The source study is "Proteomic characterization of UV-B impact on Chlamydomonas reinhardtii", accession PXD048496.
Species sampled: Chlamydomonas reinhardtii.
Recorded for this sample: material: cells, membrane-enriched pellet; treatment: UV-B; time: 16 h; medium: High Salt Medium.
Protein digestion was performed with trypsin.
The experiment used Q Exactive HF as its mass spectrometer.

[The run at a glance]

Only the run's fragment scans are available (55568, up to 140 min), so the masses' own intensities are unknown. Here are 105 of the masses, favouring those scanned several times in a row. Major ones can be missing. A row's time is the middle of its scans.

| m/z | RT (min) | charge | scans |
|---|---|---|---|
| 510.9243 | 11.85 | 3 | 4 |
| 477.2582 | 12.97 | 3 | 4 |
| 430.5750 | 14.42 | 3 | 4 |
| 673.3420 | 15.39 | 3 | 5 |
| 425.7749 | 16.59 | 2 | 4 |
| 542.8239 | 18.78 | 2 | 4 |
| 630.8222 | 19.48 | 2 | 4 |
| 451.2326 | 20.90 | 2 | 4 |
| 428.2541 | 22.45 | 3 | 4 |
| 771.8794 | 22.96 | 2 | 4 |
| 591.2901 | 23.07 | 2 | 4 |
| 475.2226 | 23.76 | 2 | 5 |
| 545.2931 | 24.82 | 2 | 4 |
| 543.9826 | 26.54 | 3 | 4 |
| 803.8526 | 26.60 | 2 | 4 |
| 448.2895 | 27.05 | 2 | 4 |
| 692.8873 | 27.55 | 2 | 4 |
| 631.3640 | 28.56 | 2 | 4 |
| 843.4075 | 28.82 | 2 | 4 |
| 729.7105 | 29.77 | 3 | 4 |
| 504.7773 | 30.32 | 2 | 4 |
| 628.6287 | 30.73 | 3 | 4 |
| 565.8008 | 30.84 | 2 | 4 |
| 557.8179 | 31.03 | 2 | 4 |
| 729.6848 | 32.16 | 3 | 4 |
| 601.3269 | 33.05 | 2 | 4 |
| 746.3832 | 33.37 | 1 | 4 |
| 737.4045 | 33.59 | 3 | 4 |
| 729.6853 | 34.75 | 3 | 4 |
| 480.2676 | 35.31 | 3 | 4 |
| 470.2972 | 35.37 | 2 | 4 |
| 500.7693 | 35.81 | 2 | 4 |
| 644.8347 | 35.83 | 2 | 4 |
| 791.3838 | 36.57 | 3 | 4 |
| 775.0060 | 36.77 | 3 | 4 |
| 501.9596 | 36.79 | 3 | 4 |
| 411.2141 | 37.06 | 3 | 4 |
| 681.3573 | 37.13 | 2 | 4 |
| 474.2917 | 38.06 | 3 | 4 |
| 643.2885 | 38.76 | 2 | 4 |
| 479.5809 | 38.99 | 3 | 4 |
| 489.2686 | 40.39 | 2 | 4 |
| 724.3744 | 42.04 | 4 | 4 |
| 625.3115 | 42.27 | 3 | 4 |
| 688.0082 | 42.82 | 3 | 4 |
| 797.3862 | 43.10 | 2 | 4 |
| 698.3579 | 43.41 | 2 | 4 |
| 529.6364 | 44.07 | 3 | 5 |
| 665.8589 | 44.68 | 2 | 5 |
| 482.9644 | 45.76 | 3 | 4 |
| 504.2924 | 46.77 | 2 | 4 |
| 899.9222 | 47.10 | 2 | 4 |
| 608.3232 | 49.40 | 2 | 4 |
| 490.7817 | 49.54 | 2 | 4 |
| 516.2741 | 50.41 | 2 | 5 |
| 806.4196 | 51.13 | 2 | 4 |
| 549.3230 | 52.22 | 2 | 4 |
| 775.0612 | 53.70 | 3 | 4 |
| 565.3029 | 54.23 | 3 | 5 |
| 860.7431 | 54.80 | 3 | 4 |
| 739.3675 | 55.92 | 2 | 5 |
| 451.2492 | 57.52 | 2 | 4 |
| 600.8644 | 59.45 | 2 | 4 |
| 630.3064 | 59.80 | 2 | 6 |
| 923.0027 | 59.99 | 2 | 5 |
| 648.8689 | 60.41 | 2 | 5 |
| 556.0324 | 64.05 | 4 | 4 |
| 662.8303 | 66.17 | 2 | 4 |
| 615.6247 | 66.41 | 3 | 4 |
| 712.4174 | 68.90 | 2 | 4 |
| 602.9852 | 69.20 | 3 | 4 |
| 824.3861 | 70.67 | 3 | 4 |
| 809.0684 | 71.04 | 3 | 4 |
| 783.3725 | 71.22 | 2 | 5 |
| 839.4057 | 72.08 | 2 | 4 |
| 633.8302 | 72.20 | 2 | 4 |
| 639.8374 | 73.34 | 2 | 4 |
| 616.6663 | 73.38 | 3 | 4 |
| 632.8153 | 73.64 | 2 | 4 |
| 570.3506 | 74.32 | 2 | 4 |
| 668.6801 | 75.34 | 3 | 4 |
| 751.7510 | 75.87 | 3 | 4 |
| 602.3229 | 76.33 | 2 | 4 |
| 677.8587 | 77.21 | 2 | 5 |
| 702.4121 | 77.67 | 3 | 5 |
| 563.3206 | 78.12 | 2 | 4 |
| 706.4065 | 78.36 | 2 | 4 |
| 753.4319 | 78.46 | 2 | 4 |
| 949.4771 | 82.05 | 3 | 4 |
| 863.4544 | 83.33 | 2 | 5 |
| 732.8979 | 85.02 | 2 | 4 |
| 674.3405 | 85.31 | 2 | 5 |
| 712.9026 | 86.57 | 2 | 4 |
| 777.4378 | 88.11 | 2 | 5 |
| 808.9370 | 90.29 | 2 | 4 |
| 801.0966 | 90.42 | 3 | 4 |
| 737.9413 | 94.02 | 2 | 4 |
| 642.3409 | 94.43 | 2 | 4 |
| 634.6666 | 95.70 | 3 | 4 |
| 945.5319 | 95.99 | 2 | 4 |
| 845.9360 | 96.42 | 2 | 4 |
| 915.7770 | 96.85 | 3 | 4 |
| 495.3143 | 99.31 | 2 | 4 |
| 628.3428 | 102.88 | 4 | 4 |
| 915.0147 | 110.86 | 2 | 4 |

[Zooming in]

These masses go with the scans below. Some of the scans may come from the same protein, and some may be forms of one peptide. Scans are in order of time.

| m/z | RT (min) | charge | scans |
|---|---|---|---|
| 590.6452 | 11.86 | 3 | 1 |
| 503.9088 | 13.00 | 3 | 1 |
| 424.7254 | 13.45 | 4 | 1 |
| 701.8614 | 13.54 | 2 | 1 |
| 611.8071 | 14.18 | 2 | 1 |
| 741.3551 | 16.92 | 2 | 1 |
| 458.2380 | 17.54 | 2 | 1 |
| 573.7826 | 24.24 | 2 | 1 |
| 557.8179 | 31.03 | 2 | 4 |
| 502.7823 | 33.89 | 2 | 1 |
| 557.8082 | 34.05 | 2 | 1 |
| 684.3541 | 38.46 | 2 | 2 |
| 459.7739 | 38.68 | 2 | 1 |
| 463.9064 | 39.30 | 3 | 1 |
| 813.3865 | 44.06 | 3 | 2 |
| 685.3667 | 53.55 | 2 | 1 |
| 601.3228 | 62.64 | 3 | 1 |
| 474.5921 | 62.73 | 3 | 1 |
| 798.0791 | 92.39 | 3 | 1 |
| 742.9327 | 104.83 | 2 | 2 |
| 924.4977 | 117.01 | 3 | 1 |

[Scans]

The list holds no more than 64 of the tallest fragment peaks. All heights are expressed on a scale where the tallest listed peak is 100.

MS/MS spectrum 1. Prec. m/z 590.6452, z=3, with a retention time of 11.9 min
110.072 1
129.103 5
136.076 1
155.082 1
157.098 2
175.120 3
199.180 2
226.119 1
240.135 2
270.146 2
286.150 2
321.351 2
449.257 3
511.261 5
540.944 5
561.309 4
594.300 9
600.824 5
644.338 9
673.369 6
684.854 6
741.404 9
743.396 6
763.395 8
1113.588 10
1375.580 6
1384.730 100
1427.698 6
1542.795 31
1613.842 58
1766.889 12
Explained peaks: 129.10: a2, 157.10: b2, 175.12: y1, 286.15: y3-NH3, 600.82: y13++, 644.34: y14++, 743.40: y16++, 763.40: y17-NH3++, 1384.73: y15, 1542.80: y17, 1613.84: y18
Best hit: GVAGTPSSARPTSAVGAGAR
ID confidence: 90%
Protein: Ankyrin repeat domain-containing protein 54 (CHLRE_16g682450v5, A0A2K3CUY8)

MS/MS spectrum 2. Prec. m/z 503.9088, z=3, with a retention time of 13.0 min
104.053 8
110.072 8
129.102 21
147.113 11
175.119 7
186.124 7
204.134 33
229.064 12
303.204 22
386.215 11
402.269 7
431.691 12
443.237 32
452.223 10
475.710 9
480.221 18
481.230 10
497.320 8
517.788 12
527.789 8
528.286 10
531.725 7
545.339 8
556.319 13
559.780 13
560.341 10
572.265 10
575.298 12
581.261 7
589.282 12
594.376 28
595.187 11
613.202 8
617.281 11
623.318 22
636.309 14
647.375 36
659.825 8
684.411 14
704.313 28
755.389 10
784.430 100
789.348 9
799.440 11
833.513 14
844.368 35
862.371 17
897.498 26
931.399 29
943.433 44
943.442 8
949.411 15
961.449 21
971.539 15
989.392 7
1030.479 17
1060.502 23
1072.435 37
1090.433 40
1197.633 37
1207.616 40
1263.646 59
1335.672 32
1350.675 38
Explained peaks: 104.05: immonium M, 110.07: immonium H, 129.10: y1-H2O, 147.11: y1, 186.12: y2-H2O, 204.13: y2, 229.06: b2-H2O, 303.20: y3, 402.27: y4, 517.79: y10++, 560.34: y6, 575.30: y11++, 595.19: b6-H2O, 613.20: b6, 623.32: y13-H2O++, 647.38: y7, 784.43: y8, 989.39: b10-H2O, 1090.43: b11-H2O, 1263.65: y13, 1350.68: y14
Best hit: [+27.9949]-MSGGDHLHSGTVVGK
ID confidence: 85%
Protein: Ribulose bisphosphate carboxylase large chain (rbcL, P00877)

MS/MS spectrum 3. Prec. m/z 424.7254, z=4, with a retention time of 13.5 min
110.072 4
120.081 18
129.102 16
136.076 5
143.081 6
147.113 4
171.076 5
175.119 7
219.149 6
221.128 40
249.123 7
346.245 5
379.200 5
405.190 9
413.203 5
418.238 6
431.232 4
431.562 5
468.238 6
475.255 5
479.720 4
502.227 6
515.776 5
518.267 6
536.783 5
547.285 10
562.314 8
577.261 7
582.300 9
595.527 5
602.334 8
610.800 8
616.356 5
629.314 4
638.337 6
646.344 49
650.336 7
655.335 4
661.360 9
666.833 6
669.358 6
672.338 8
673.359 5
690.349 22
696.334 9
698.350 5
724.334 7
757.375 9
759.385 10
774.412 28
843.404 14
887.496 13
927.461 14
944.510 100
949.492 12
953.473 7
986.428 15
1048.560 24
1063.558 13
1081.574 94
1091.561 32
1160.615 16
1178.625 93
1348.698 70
Explained peaks: 110.07: immonium H, 120.08: immonium F, 129.10: y1-H2O, 143.08: int(GP[+15.9949]-CO), 147.11: y1, 171.08: int(GP[+15.9949]), 221.13: a2, 249.12: b2, 379.20: y6-NH3++, 405.19: int(GP[+15.9949]PH), 418.24: y3, 431.23: y11+++, 431.56: y11+++ isotope, 518.27: b5, 547.29: y4, 646.34: y5, 757.38: y6-NH3, 774.41: y6, 887.50: y7, 944.51: y8, 1063.56: y9-H2O, 1081.57: y9, 1160.62: y10-H2O, 1178.63: y10, 1348.70: y12
Best hit: TFVGP[+15.9949]PHGIQVERDK
ID confidence: 50%
Also possible: TFVGPP[+15.9949]HGIQVERDK (15%)
The doubt is over which residue is modified.
Protein: Ribulose bisphosphate carboxylase large chain (rbcL, P00877), if the peptide is right

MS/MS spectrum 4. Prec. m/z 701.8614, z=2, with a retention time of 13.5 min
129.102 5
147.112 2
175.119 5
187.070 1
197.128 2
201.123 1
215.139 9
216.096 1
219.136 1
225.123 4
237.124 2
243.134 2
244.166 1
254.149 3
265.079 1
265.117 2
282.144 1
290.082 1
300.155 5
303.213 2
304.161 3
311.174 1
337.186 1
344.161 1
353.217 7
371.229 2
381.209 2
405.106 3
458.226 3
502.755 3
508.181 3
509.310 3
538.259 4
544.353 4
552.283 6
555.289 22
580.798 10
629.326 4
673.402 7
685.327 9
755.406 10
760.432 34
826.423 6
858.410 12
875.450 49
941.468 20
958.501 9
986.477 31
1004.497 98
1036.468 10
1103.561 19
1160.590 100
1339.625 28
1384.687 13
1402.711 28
Explained peaks: 129.10: y1-H2O, 147.11: y1, 215.14: a2, 225.12: b2-H2O, 243.13: b2, 282.14: b3-H2O, 300.16: b3, 303.21: y2, 381.21: b4-H2O, 458.23: int(SEQL), 502.76: y8++, 544.35: y4, 552.28: y9++, 580.80: y10++, 673.40: y5, 760.43: y6, 875.45: y7, 986.48: y8-H2O, 1004.50: y8, 1103.56: y9, 1160.59: y10, 1402.71: parent
Best hit: ELGVEDSEQLRK
ID confidence: 99%
Protein: EF-hand domain-containing protein (CHLRE_01g016300v5, A0A2K3E5V6)

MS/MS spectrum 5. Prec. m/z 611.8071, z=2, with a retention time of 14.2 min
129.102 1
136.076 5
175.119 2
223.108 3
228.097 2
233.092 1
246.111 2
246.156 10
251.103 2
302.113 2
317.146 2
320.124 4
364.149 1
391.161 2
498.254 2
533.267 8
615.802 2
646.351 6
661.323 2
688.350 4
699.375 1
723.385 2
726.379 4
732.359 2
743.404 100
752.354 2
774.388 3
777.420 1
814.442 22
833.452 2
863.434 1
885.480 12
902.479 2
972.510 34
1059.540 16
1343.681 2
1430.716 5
Explained peaks: 136.08: immonium Y, 175.12: y1, 223.11: a2, 233.09: b2-H2O, 246.16: y2, 251.10: b2, 317.15: int(SSAA), 320.12: b3-H2O, 391.16: b4-H2O, 498.25: int(PLTAD), 533.27: y5, 646.35: y6, 726.38: y7-NH3, 743.40: y7, 814.44: y8, 885.48: y9, 972.51: y10, 1059.54: y11
Best hit: YSSAAPLTADAR
ID confidence: 99%
Protein: PsbP C-terminal domain-containing protein (CHLRE_07g328200v5, A8IHH9)

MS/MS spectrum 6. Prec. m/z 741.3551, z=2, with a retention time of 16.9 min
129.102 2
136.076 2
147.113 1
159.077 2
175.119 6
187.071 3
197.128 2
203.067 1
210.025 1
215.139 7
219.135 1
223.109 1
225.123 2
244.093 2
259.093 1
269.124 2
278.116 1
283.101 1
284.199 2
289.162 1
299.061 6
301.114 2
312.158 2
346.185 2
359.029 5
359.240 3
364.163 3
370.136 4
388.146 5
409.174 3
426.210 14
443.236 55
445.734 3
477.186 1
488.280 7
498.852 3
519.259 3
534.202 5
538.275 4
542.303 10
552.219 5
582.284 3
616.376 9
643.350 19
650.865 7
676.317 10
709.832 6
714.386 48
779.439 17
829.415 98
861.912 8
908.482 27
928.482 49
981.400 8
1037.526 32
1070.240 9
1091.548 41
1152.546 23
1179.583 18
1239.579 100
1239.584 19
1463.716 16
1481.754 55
Explained peaks: 136.08: immonium Y, 175.12: y1, 215.14: a2, 225.12: b2-H2O, 312.16: b3-H2O, 359.24: y3, 445.73: y7-H2O++, 488.28: y4, 519.26: y8++, 616.38: y5, 779.44: y6, 908.48: y7, 1037.53: y8, 1152.55: y9, 1239.58: y10
Best hit: ELSDEEYKEALR
ID confidence: 90%
Protein: EF-hand domain-containing protein (CHLRE_01g016300v5, A0A2K3E5V6)
Looks chimeric with: DAGGSYVDATVPGNR, charge 2, m/z 739.85; its peaks: 187.07: b2, 244.09: b3, 289.16: y2, 301.11: b4, 346.19: y3, 388.15: b5, 443.24: y4, 542.30: y5, 643.35: y6, 714.39: y7, 829.42: y8, 928.48: y9, 1091.55: y10

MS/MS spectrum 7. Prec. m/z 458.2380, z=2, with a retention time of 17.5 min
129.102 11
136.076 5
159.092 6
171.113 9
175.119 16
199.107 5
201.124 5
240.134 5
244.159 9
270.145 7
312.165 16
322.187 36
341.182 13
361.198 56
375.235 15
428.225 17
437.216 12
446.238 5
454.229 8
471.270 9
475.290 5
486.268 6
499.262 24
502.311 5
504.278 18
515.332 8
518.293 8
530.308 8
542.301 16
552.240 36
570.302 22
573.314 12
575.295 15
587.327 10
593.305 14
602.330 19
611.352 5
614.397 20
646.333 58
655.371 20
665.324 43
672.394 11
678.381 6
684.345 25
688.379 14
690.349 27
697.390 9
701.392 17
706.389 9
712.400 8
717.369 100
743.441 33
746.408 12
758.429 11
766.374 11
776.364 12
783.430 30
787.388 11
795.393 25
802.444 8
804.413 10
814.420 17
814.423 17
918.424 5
Explained peaks: 159.09: immonium W, 171.11: a2, 175.12: y1, 199.11: b2, 240.13: int(PAA), 270.15: b3, 341.18: b4, 361.20: y2, 454.23: int(PAAVD), 575.30: y4, 646.33: y5, 717.37: y6, 814.42: y7
Best hit: TPAAVDWR
ID confidence: 99%
Protein: Granulins domain-containing protein (CHLRE_05g247851v5, A8I5R9)

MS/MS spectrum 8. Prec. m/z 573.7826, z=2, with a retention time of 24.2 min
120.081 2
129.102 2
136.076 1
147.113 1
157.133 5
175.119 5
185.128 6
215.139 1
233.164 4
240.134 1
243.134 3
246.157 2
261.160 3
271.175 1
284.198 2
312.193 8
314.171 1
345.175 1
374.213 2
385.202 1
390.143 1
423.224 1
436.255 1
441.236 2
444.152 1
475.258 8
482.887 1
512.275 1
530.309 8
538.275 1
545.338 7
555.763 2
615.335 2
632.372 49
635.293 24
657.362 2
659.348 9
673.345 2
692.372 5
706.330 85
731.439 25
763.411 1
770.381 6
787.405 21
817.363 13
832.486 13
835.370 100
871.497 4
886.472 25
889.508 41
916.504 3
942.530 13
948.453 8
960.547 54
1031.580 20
Explained peaks: 157.13: int(AL-CO), 175.12: y1, 185.13: int(AL), 215.14: int(LE-CO), 243.13: int(LE), 246.16: y2, 284.20: a3, 312.19: b3, 314.17: int(ALE), 374.21: y3, 390.14: int(C[+57.0215]TQ), 423.22: b4-H2O, 441.24: b4, 475.26: y4, 512.28: b5, 635.29: y5, 706.33: y6, 817.36: y7-H2O, 835.37: y7, 948.45: y8
Best hit: [+27.9949]-VALEAC[+57.0215]TQAR
ID confidence: 85%
Protein: Ribulose bisphosphate carboxylase large chain (rbcL, P00877)

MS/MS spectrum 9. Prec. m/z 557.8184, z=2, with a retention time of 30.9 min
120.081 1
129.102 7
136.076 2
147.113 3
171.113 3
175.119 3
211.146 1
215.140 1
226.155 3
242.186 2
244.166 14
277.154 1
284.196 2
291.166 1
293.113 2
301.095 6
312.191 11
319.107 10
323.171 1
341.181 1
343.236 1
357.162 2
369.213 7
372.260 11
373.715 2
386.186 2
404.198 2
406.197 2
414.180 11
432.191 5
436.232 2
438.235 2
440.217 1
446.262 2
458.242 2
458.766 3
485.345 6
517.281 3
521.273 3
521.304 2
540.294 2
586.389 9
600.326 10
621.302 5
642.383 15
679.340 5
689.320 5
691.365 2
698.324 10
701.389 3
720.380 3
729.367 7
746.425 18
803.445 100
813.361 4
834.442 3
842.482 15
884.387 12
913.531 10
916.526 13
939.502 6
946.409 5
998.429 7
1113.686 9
Explained peaks: 129.10: y1-H2O, 147.11: y1, 171.11: a2, 215.14: int(TI), 226.16: y2-H2O, 242.19: int(IK), 244.17: y2, 284.20: a3, 301.10: int(GC[+57.0215]T-H2O), 312.19: b3, 319.11: int(GC[+57.0215]T), 343.24: int(TIK), 369.21: b4, 372.26: y3, 373.72: y6++, 432.19: int(LGC[+57.0215]T), 458.77: y8++, 485.35: y4, 586.39: y5, 746.43: y6, 803.45: y7, 916.53: y8
Best hit: [+27.9949]-GLLGC[+57.0215]TIKPK
ID confidence: 90%
Protein: Ribulose bisphosphate carboxylase large chain (rbcL, P00877)

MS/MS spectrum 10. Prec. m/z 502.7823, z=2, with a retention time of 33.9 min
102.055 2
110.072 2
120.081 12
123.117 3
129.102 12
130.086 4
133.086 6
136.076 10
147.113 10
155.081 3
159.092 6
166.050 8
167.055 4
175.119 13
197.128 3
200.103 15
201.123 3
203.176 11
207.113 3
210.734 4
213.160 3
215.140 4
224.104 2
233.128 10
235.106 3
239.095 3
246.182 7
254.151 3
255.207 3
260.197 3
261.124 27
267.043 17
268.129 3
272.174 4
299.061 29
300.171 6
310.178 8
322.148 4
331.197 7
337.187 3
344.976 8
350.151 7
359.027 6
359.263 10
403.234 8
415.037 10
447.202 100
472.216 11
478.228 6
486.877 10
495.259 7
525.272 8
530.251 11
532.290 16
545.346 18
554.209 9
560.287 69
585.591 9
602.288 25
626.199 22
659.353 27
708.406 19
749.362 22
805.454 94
Explained peaks: 129.10: y1-H2O, 130.09: y1-NH3, 136.08: immonium Y, 147.11: y1, 159.09: immonium W, 200.10: b2, 246.18: y2, 359.26: y3, 403.23: y6++, 447.20: int(PYW), 545.35: y4, 560.29: int(PYWI), 659.35: int(PYWIV), 708.41: y5, 805.45: y6
Best hit: AQPYWIVK
ID confidence: 99%
Protein: Granulins domain-containing protein (CHLRE_05g247851v5, A8I5R9)

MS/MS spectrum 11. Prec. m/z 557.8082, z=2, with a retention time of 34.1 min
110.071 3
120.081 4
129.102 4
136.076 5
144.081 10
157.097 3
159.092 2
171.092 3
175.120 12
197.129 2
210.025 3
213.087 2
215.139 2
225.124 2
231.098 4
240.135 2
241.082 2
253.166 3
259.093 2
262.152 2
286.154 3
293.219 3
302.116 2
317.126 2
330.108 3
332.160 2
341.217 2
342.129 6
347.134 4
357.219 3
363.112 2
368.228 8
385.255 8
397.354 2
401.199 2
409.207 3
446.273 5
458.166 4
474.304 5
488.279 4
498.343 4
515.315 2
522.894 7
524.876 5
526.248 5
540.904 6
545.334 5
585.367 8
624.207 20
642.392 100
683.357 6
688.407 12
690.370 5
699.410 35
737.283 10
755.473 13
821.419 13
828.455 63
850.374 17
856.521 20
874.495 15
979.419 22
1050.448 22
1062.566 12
Explained peaks: 175.12: y1, 231.10: a2, 241.08: b2-H2O, 259.09: b2, 342.13: b3-H2O, 368.23: y3-NH3, 385.26: y3, 401.20: int(ETLG), 498.34: y4, 585.37: y5, 642.39: y6, 755.47: y7, 856.52: y8
Best hit: EETLGSLPIR
ID confidence: 99%
Protein: Uncharacterized protein (CHLRE_06g266900v5, A0A2K3DN15)

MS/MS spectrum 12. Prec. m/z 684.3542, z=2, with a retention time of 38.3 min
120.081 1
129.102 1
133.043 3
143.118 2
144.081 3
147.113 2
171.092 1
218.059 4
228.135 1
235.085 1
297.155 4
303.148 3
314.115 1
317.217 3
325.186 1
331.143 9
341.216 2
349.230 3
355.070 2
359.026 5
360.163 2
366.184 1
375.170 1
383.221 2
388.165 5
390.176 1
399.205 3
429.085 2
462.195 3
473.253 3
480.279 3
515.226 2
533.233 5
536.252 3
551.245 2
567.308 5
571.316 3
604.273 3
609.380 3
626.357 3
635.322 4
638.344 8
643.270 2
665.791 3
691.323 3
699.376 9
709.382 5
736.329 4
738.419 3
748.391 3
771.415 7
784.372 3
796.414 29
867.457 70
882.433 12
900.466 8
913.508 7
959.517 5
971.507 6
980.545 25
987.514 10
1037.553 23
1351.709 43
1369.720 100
Explained peaks: 129.10: y1-H2O, 133.04: immonium C(cam), 143.12: a2, 147.11: y1, 303.15: a3, 317.22: y3, 331.14: b3, 388.17: b4, 480.28: y4, 567.31: y5, 638.34: y6, 709.38: y7, 796.41: y8, 867.46: y9, 980.55: y10, 1037.55: y11
Best hit: GLC[+57.0215]GIASAASYAVK
ID confidence: 99%
Protein: Granulins domain-containing protein (CHLRE_05g247851v5, A8I5R9)

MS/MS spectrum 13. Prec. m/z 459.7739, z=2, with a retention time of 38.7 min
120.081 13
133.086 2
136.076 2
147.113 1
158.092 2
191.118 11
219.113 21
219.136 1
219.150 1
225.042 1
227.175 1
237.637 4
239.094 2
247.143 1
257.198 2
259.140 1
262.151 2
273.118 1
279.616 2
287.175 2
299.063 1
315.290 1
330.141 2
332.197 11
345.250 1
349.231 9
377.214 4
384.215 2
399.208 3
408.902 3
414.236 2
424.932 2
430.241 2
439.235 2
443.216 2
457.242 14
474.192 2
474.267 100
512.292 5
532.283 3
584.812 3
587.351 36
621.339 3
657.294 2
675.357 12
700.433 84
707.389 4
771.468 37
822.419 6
Explained peaks: 120.08: immonium F, 158.09: y1-NH3, 191.12: a2, 219.11: b2, 227.18: int(LL), 237.64: y4++, 259.14: y2-NH3, 332.20: b3, 377.21: y3, 457.24: y4-NH3, 474.27: y4, 587.35: y5, 700.43: y6, 771.47: y7
Best hit: FALLPTTR
ID confidence: 99%
Protein: PsbP C-terminal domain-containing protein (CHLRE_07g328200v5, A8IHH9)

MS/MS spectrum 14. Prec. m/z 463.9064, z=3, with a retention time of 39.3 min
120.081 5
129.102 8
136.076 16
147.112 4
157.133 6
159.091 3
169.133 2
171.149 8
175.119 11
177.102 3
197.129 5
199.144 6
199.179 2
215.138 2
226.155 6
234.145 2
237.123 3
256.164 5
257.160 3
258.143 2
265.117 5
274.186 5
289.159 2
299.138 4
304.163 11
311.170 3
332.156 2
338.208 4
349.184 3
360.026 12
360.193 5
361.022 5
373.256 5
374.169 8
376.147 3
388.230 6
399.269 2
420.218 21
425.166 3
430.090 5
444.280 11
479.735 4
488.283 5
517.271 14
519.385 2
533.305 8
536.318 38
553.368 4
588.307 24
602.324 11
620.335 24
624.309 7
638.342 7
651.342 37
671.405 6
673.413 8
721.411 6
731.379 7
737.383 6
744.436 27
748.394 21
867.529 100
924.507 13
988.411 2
Explained peaks: 136.08: immonium Y, 175.12: y1, 197.13: b2-H2O, 215.14: b2, 257.16: y2-NH3, 274.19: y2, 360.19: b3-H2O, 373.26: y3, 376.15: int(PDY), 536.32: y4, 624.31: b5-H2O, 651.34: y5, 731.38: y6-NH3, 748.39: y6
Best hit: LTYYTPDYVVR
ID confidence: 99%
Protein: Ribulose bisphosphate carboxylase large chain (rbcL, P00877)

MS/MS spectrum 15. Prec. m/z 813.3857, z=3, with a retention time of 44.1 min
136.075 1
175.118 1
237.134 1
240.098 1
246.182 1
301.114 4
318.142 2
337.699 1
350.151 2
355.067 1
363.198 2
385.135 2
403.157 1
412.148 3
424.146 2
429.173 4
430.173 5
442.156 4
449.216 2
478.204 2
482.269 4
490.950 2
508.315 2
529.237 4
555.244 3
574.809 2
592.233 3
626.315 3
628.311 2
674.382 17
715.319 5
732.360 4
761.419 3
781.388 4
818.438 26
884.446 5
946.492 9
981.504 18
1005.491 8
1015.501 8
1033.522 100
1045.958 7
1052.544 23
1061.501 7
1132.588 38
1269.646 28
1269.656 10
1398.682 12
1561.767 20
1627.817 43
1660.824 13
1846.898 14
Explained peaks: 136.08: immonium Y, 175.12: y1, 237.13: int(HV), 301.11: b3, 337.70: y6++, 350.15: int(YW), 363.20: y3, 412.15: b4-NH3, 429.17: b4, 430.17: int(YEH), 449.22: int(YWV), 529.24: int(VYEH), 592.23: b5, 626.32: y12-H2O++, 674.38: y6, 761.42: y7, 781.39: y14++, 818.44: y8, 946.49: y9, 1005.49: y17++, 1015.50: y10-H2O, 1033.52: y10, 1132.59: y11, 1269.66: y12, 1398.68: y13, 1561.77: y14, 1660.82: y15, 1846.90: y16
Best hit: DGQQYWVYEHVSQGSPTITSR
ID confidence: 99%
Protein: PsbP C-terminal domain-containing protein (CHLRE_07g328200v5, A8IHH9)
Looks chimeric with: EGDTGLAAC[+57.0215]ELYVVK, charge 2, m/z 812.90; its peaks: 246.18: y2, 508.32: y4, 715.32: b8, 981.50: y8, 1052.54: y9

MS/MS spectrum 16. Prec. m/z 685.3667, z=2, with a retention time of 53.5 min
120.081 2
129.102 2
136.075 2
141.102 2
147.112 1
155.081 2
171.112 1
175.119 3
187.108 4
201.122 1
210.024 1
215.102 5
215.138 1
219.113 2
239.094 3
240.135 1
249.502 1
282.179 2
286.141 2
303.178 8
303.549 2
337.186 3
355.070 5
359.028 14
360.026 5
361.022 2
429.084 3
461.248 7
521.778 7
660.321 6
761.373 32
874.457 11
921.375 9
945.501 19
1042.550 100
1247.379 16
Explained peaks: 175.12: y1, 187.11: a2, 215.10: b2, 215.14: int(LT), 282.18: int(LPA), 303.18: y2, 521.78: y9++, 660.32: y5, 761.37: y6, 874.46: y7, 945.50: y8, 1042.55: y9
Best hit: DVLPALTLEDQR
ID confidence: 99%
Protein: Uncharacterized protein (CHLRE_06g266900v5, A0A2K3DN15)

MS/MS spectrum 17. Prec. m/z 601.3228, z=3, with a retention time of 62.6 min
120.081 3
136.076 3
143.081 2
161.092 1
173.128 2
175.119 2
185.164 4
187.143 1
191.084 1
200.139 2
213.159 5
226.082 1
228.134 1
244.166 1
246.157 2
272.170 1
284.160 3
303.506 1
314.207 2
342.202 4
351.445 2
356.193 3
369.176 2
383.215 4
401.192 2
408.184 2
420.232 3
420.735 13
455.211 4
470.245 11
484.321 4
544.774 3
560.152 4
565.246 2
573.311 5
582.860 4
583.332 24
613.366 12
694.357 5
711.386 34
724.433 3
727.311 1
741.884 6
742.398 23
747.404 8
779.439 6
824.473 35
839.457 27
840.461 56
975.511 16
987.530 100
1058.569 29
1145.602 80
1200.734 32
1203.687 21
Explained peaks: 136.08: immonium Y, 161.09: a2, 175.12: y1, 200.14: int(NL-CO), 228.13: int(NL), 246.16: y2, 284.16: b3-H2O, 356.19: y6++, 383.22: y3, 470.25: y4, 573.31: y10++, 583.33: y5, 694.36: y6-NH3, 711.39: y6, 741.88: y13-H2O++, 824.47: y7, 987.53: y8, 1058.57: y9, 1145.60: y10
Best hit: STLQNLSAYLQLSHAR
ID confidence: 99%
Protein: EF-hand domain-containing protein (CHLRE_01g016300v5, A0A2K3E5V6)

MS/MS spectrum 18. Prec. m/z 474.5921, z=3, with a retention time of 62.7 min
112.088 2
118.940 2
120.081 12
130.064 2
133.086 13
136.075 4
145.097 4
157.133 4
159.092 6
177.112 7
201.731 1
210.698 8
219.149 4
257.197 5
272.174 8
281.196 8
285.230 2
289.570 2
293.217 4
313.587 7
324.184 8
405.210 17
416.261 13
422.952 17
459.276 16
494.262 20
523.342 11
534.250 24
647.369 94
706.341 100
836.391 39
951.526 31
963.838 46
Explained peaks: no assignments
Best hit: no confident match

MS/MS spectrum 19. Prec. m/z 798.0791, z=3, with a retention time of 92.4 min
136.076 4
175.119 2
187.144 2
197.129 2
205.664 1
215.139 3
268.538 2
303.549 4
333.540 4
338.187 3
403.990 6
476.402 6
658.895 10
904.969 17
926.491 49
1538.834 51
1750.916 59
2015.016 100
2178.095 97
Against scan 14, the neutral mass is about 1002.52 Da heavier. Shared peaks include that scan's b2 and y1. Shifted by that mass: that scan's y4 to 1538.83 (y13 here), y6 to 1750.92 (y15 here).
Explained peaks: 136.08: immonium Y, 175.12: y1, 187.14: a2, 197.13: b2-H2O, 215.14: b2, 926.49: y16++, 1538.83: y13, 1750.92: y15, 2015.02: y17, 2178.10: y18
Best hit: LTYYTPDYVVRDTDILAAFR
ID confidence: 90%
Protein: Ribulose bisphosphate carboxylase large chain (rbcL, P00877)

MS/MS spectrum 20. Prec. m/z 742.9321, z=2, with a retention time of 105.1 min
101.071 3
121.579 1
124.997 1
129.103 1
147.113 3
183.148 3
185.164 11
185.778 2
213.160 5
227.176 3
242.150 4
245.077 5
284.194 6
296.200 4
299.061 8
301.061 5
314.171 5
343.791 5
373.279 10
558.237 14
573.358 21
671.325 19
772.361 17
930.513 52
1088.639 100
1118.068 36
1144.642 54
Explained peaks: 101.07: immonium Q, 129.10: y1-H2O, 147.11: y1, 185.16: a2, 213.16: b2, 314.17: int(EIA), 373.28: y3, 573.36: y5, 930.51: y8, 1144.64: y10
Best hit: VLQTLDEIAELLK
ID confidence: 99%
Protein: EF-hand domain-containing protein (CHLRE_01g016300v5, A0A2K3E5V6)

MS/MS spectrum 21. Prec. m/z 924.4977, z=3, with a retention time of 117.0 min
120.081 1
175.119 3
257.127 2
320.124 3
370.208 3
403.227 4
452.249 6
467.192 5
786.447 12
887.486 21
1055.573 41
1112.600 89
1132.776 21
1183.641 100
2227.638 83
Explained peaks: 175.12: y1, 370.21: int(QQL), 403.23: y3, 786.45: y7, 887.49: y8, 1055.57: y10, 1112.60: y11, 1183.64: y12
Best hit: YGTNSVELLAAVQQLAGPATGLNVLDR as its M+1 isotope
ID confidence: 90%
Protein: EF-hand domain-containing protein (CHLRE_01g016300v5, A0A2K3E5V6)

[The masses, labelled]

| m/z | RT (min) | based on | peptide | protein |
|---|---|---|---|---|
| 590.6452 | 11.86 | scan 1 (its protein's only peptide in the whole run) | GVAGTPSSARPTSAVGAGAR | Ankyrin repeat domain-containing protein 54 (A0A2K3CUY8) (rests on one peptide) |
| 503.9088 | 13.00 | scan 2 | [+27.9949]-MSGGDHLHSGTVVGK | rbcL |
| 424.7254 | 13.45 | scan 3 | TFVGP[+15.9949]PHGIQVERDK (uncertain) | rbcL, if the peptide is right |
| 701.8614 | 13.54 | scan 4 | ELGVEDSEQLRK | EF-hand domain-containing protein (A0A2K3E5V6) |
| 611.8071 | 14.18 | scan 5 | YSSAAPLTADAR | PsbP C-terminal domain-containing protein (A8IHH9) |
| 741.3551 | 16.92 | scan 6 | ELSDEEYKEALR | EF-hand domain-containing protein (A0A2K3E5V6) |
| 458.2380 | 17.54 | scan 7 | TPAAVDWR | Granulins domain-containing protein (A8I5R9) |
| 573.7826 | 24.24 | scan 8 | [+27.9949]-VALEAC[+57.0215]TQAR | rbcL |
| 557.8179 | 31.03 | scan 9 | [+27.9949]-GLLGC[+57.0215]TIKPK | rbcL |
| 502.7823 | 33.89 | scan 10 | AQPYWIVK | Granulins domain-containing protein (A8I5R9) |
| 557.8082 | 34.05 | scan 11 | EETLGSLPIR | Uncharacterized protein (A0A2K3DN15) |
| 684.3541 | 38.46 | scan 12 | GLC[+57.0215]GIASAASYAVK | Granulins domain-containing protein (A8I5R9) |
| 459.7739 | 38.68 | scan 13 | FALLPTTR | PsbP C-terminal domain-containing protein (A8IHH9) |
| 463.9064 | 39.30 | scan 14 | LTYYTPDYVVR | rbcL |
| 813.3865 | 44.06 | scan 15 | DGQQYWVYEHVSQGSPTITSR | PsbP C-terminal domain-containing protein (A8IHH9) |
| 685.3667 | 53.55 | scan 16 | DVLPALTLEDQR | Uncharacterized protein (A0A2K3DN15) |
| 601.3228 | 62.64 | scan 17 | STLQNLSAYLQLSHAR | EF-hand domain-containing protein (A0A2K3E5V6) |
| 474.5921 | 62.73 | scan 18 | unknown | - |
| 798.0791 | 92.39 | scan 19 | LTYYTPDYVVRDTDILAAFR | rbcL |
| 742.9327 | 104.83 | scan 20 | VLQTLDEIAELLK | EF-hand domain-containing protein (A0A2K3E5V6) |
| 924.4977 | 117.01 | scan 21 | YGTNSVELLAAVQQLAGPATGLNVLDR as its M+1 isotope | EF-hand domain-containing protein (A0A2K3E5V6) |

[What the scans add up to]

- Scans 2, 8, 9, 14 and 19: 5 peptides of Ribulose bisphosphate carboxylase large chain (rbcL, P00877). These scans cover residues 22-41, 168-177, 320-334 and 422-431 of its 475 residues. Scan 3 may belong here too.
- Scans 4, 6, 17, 20 and 21: 5 peptides of EF-hand domain-containing protein (CHLRE_01g016300v5, A0A2K3E5V6). These scans cover residues 76-87, 165-191, 201-213, 223-238 and 288-299 of its 328 residues.
- Scans 5, 13 and 15: 3 peptides of PsbP C-terminal domain-containing protein (CHLRE_07g328200v5, A8IHH9). These scans cover residues 130-141, 214-234 and 284-291 of its 304 residues.
- Scans 7, 10 and 12: 3 peptides of Granulins domain-containing protein (CHLRE_05g247851v5, A8I5R9). These scans cover residues 133-140, 307-314 and 337-350 of its 498 residues.
- Scans 11 and 16: 2 peptides of Uncharacterized protein (CHLRE_06g266900v5, A0A2K3DN15). These scans cover residues 150-159 and 236-247 of its 325 residues.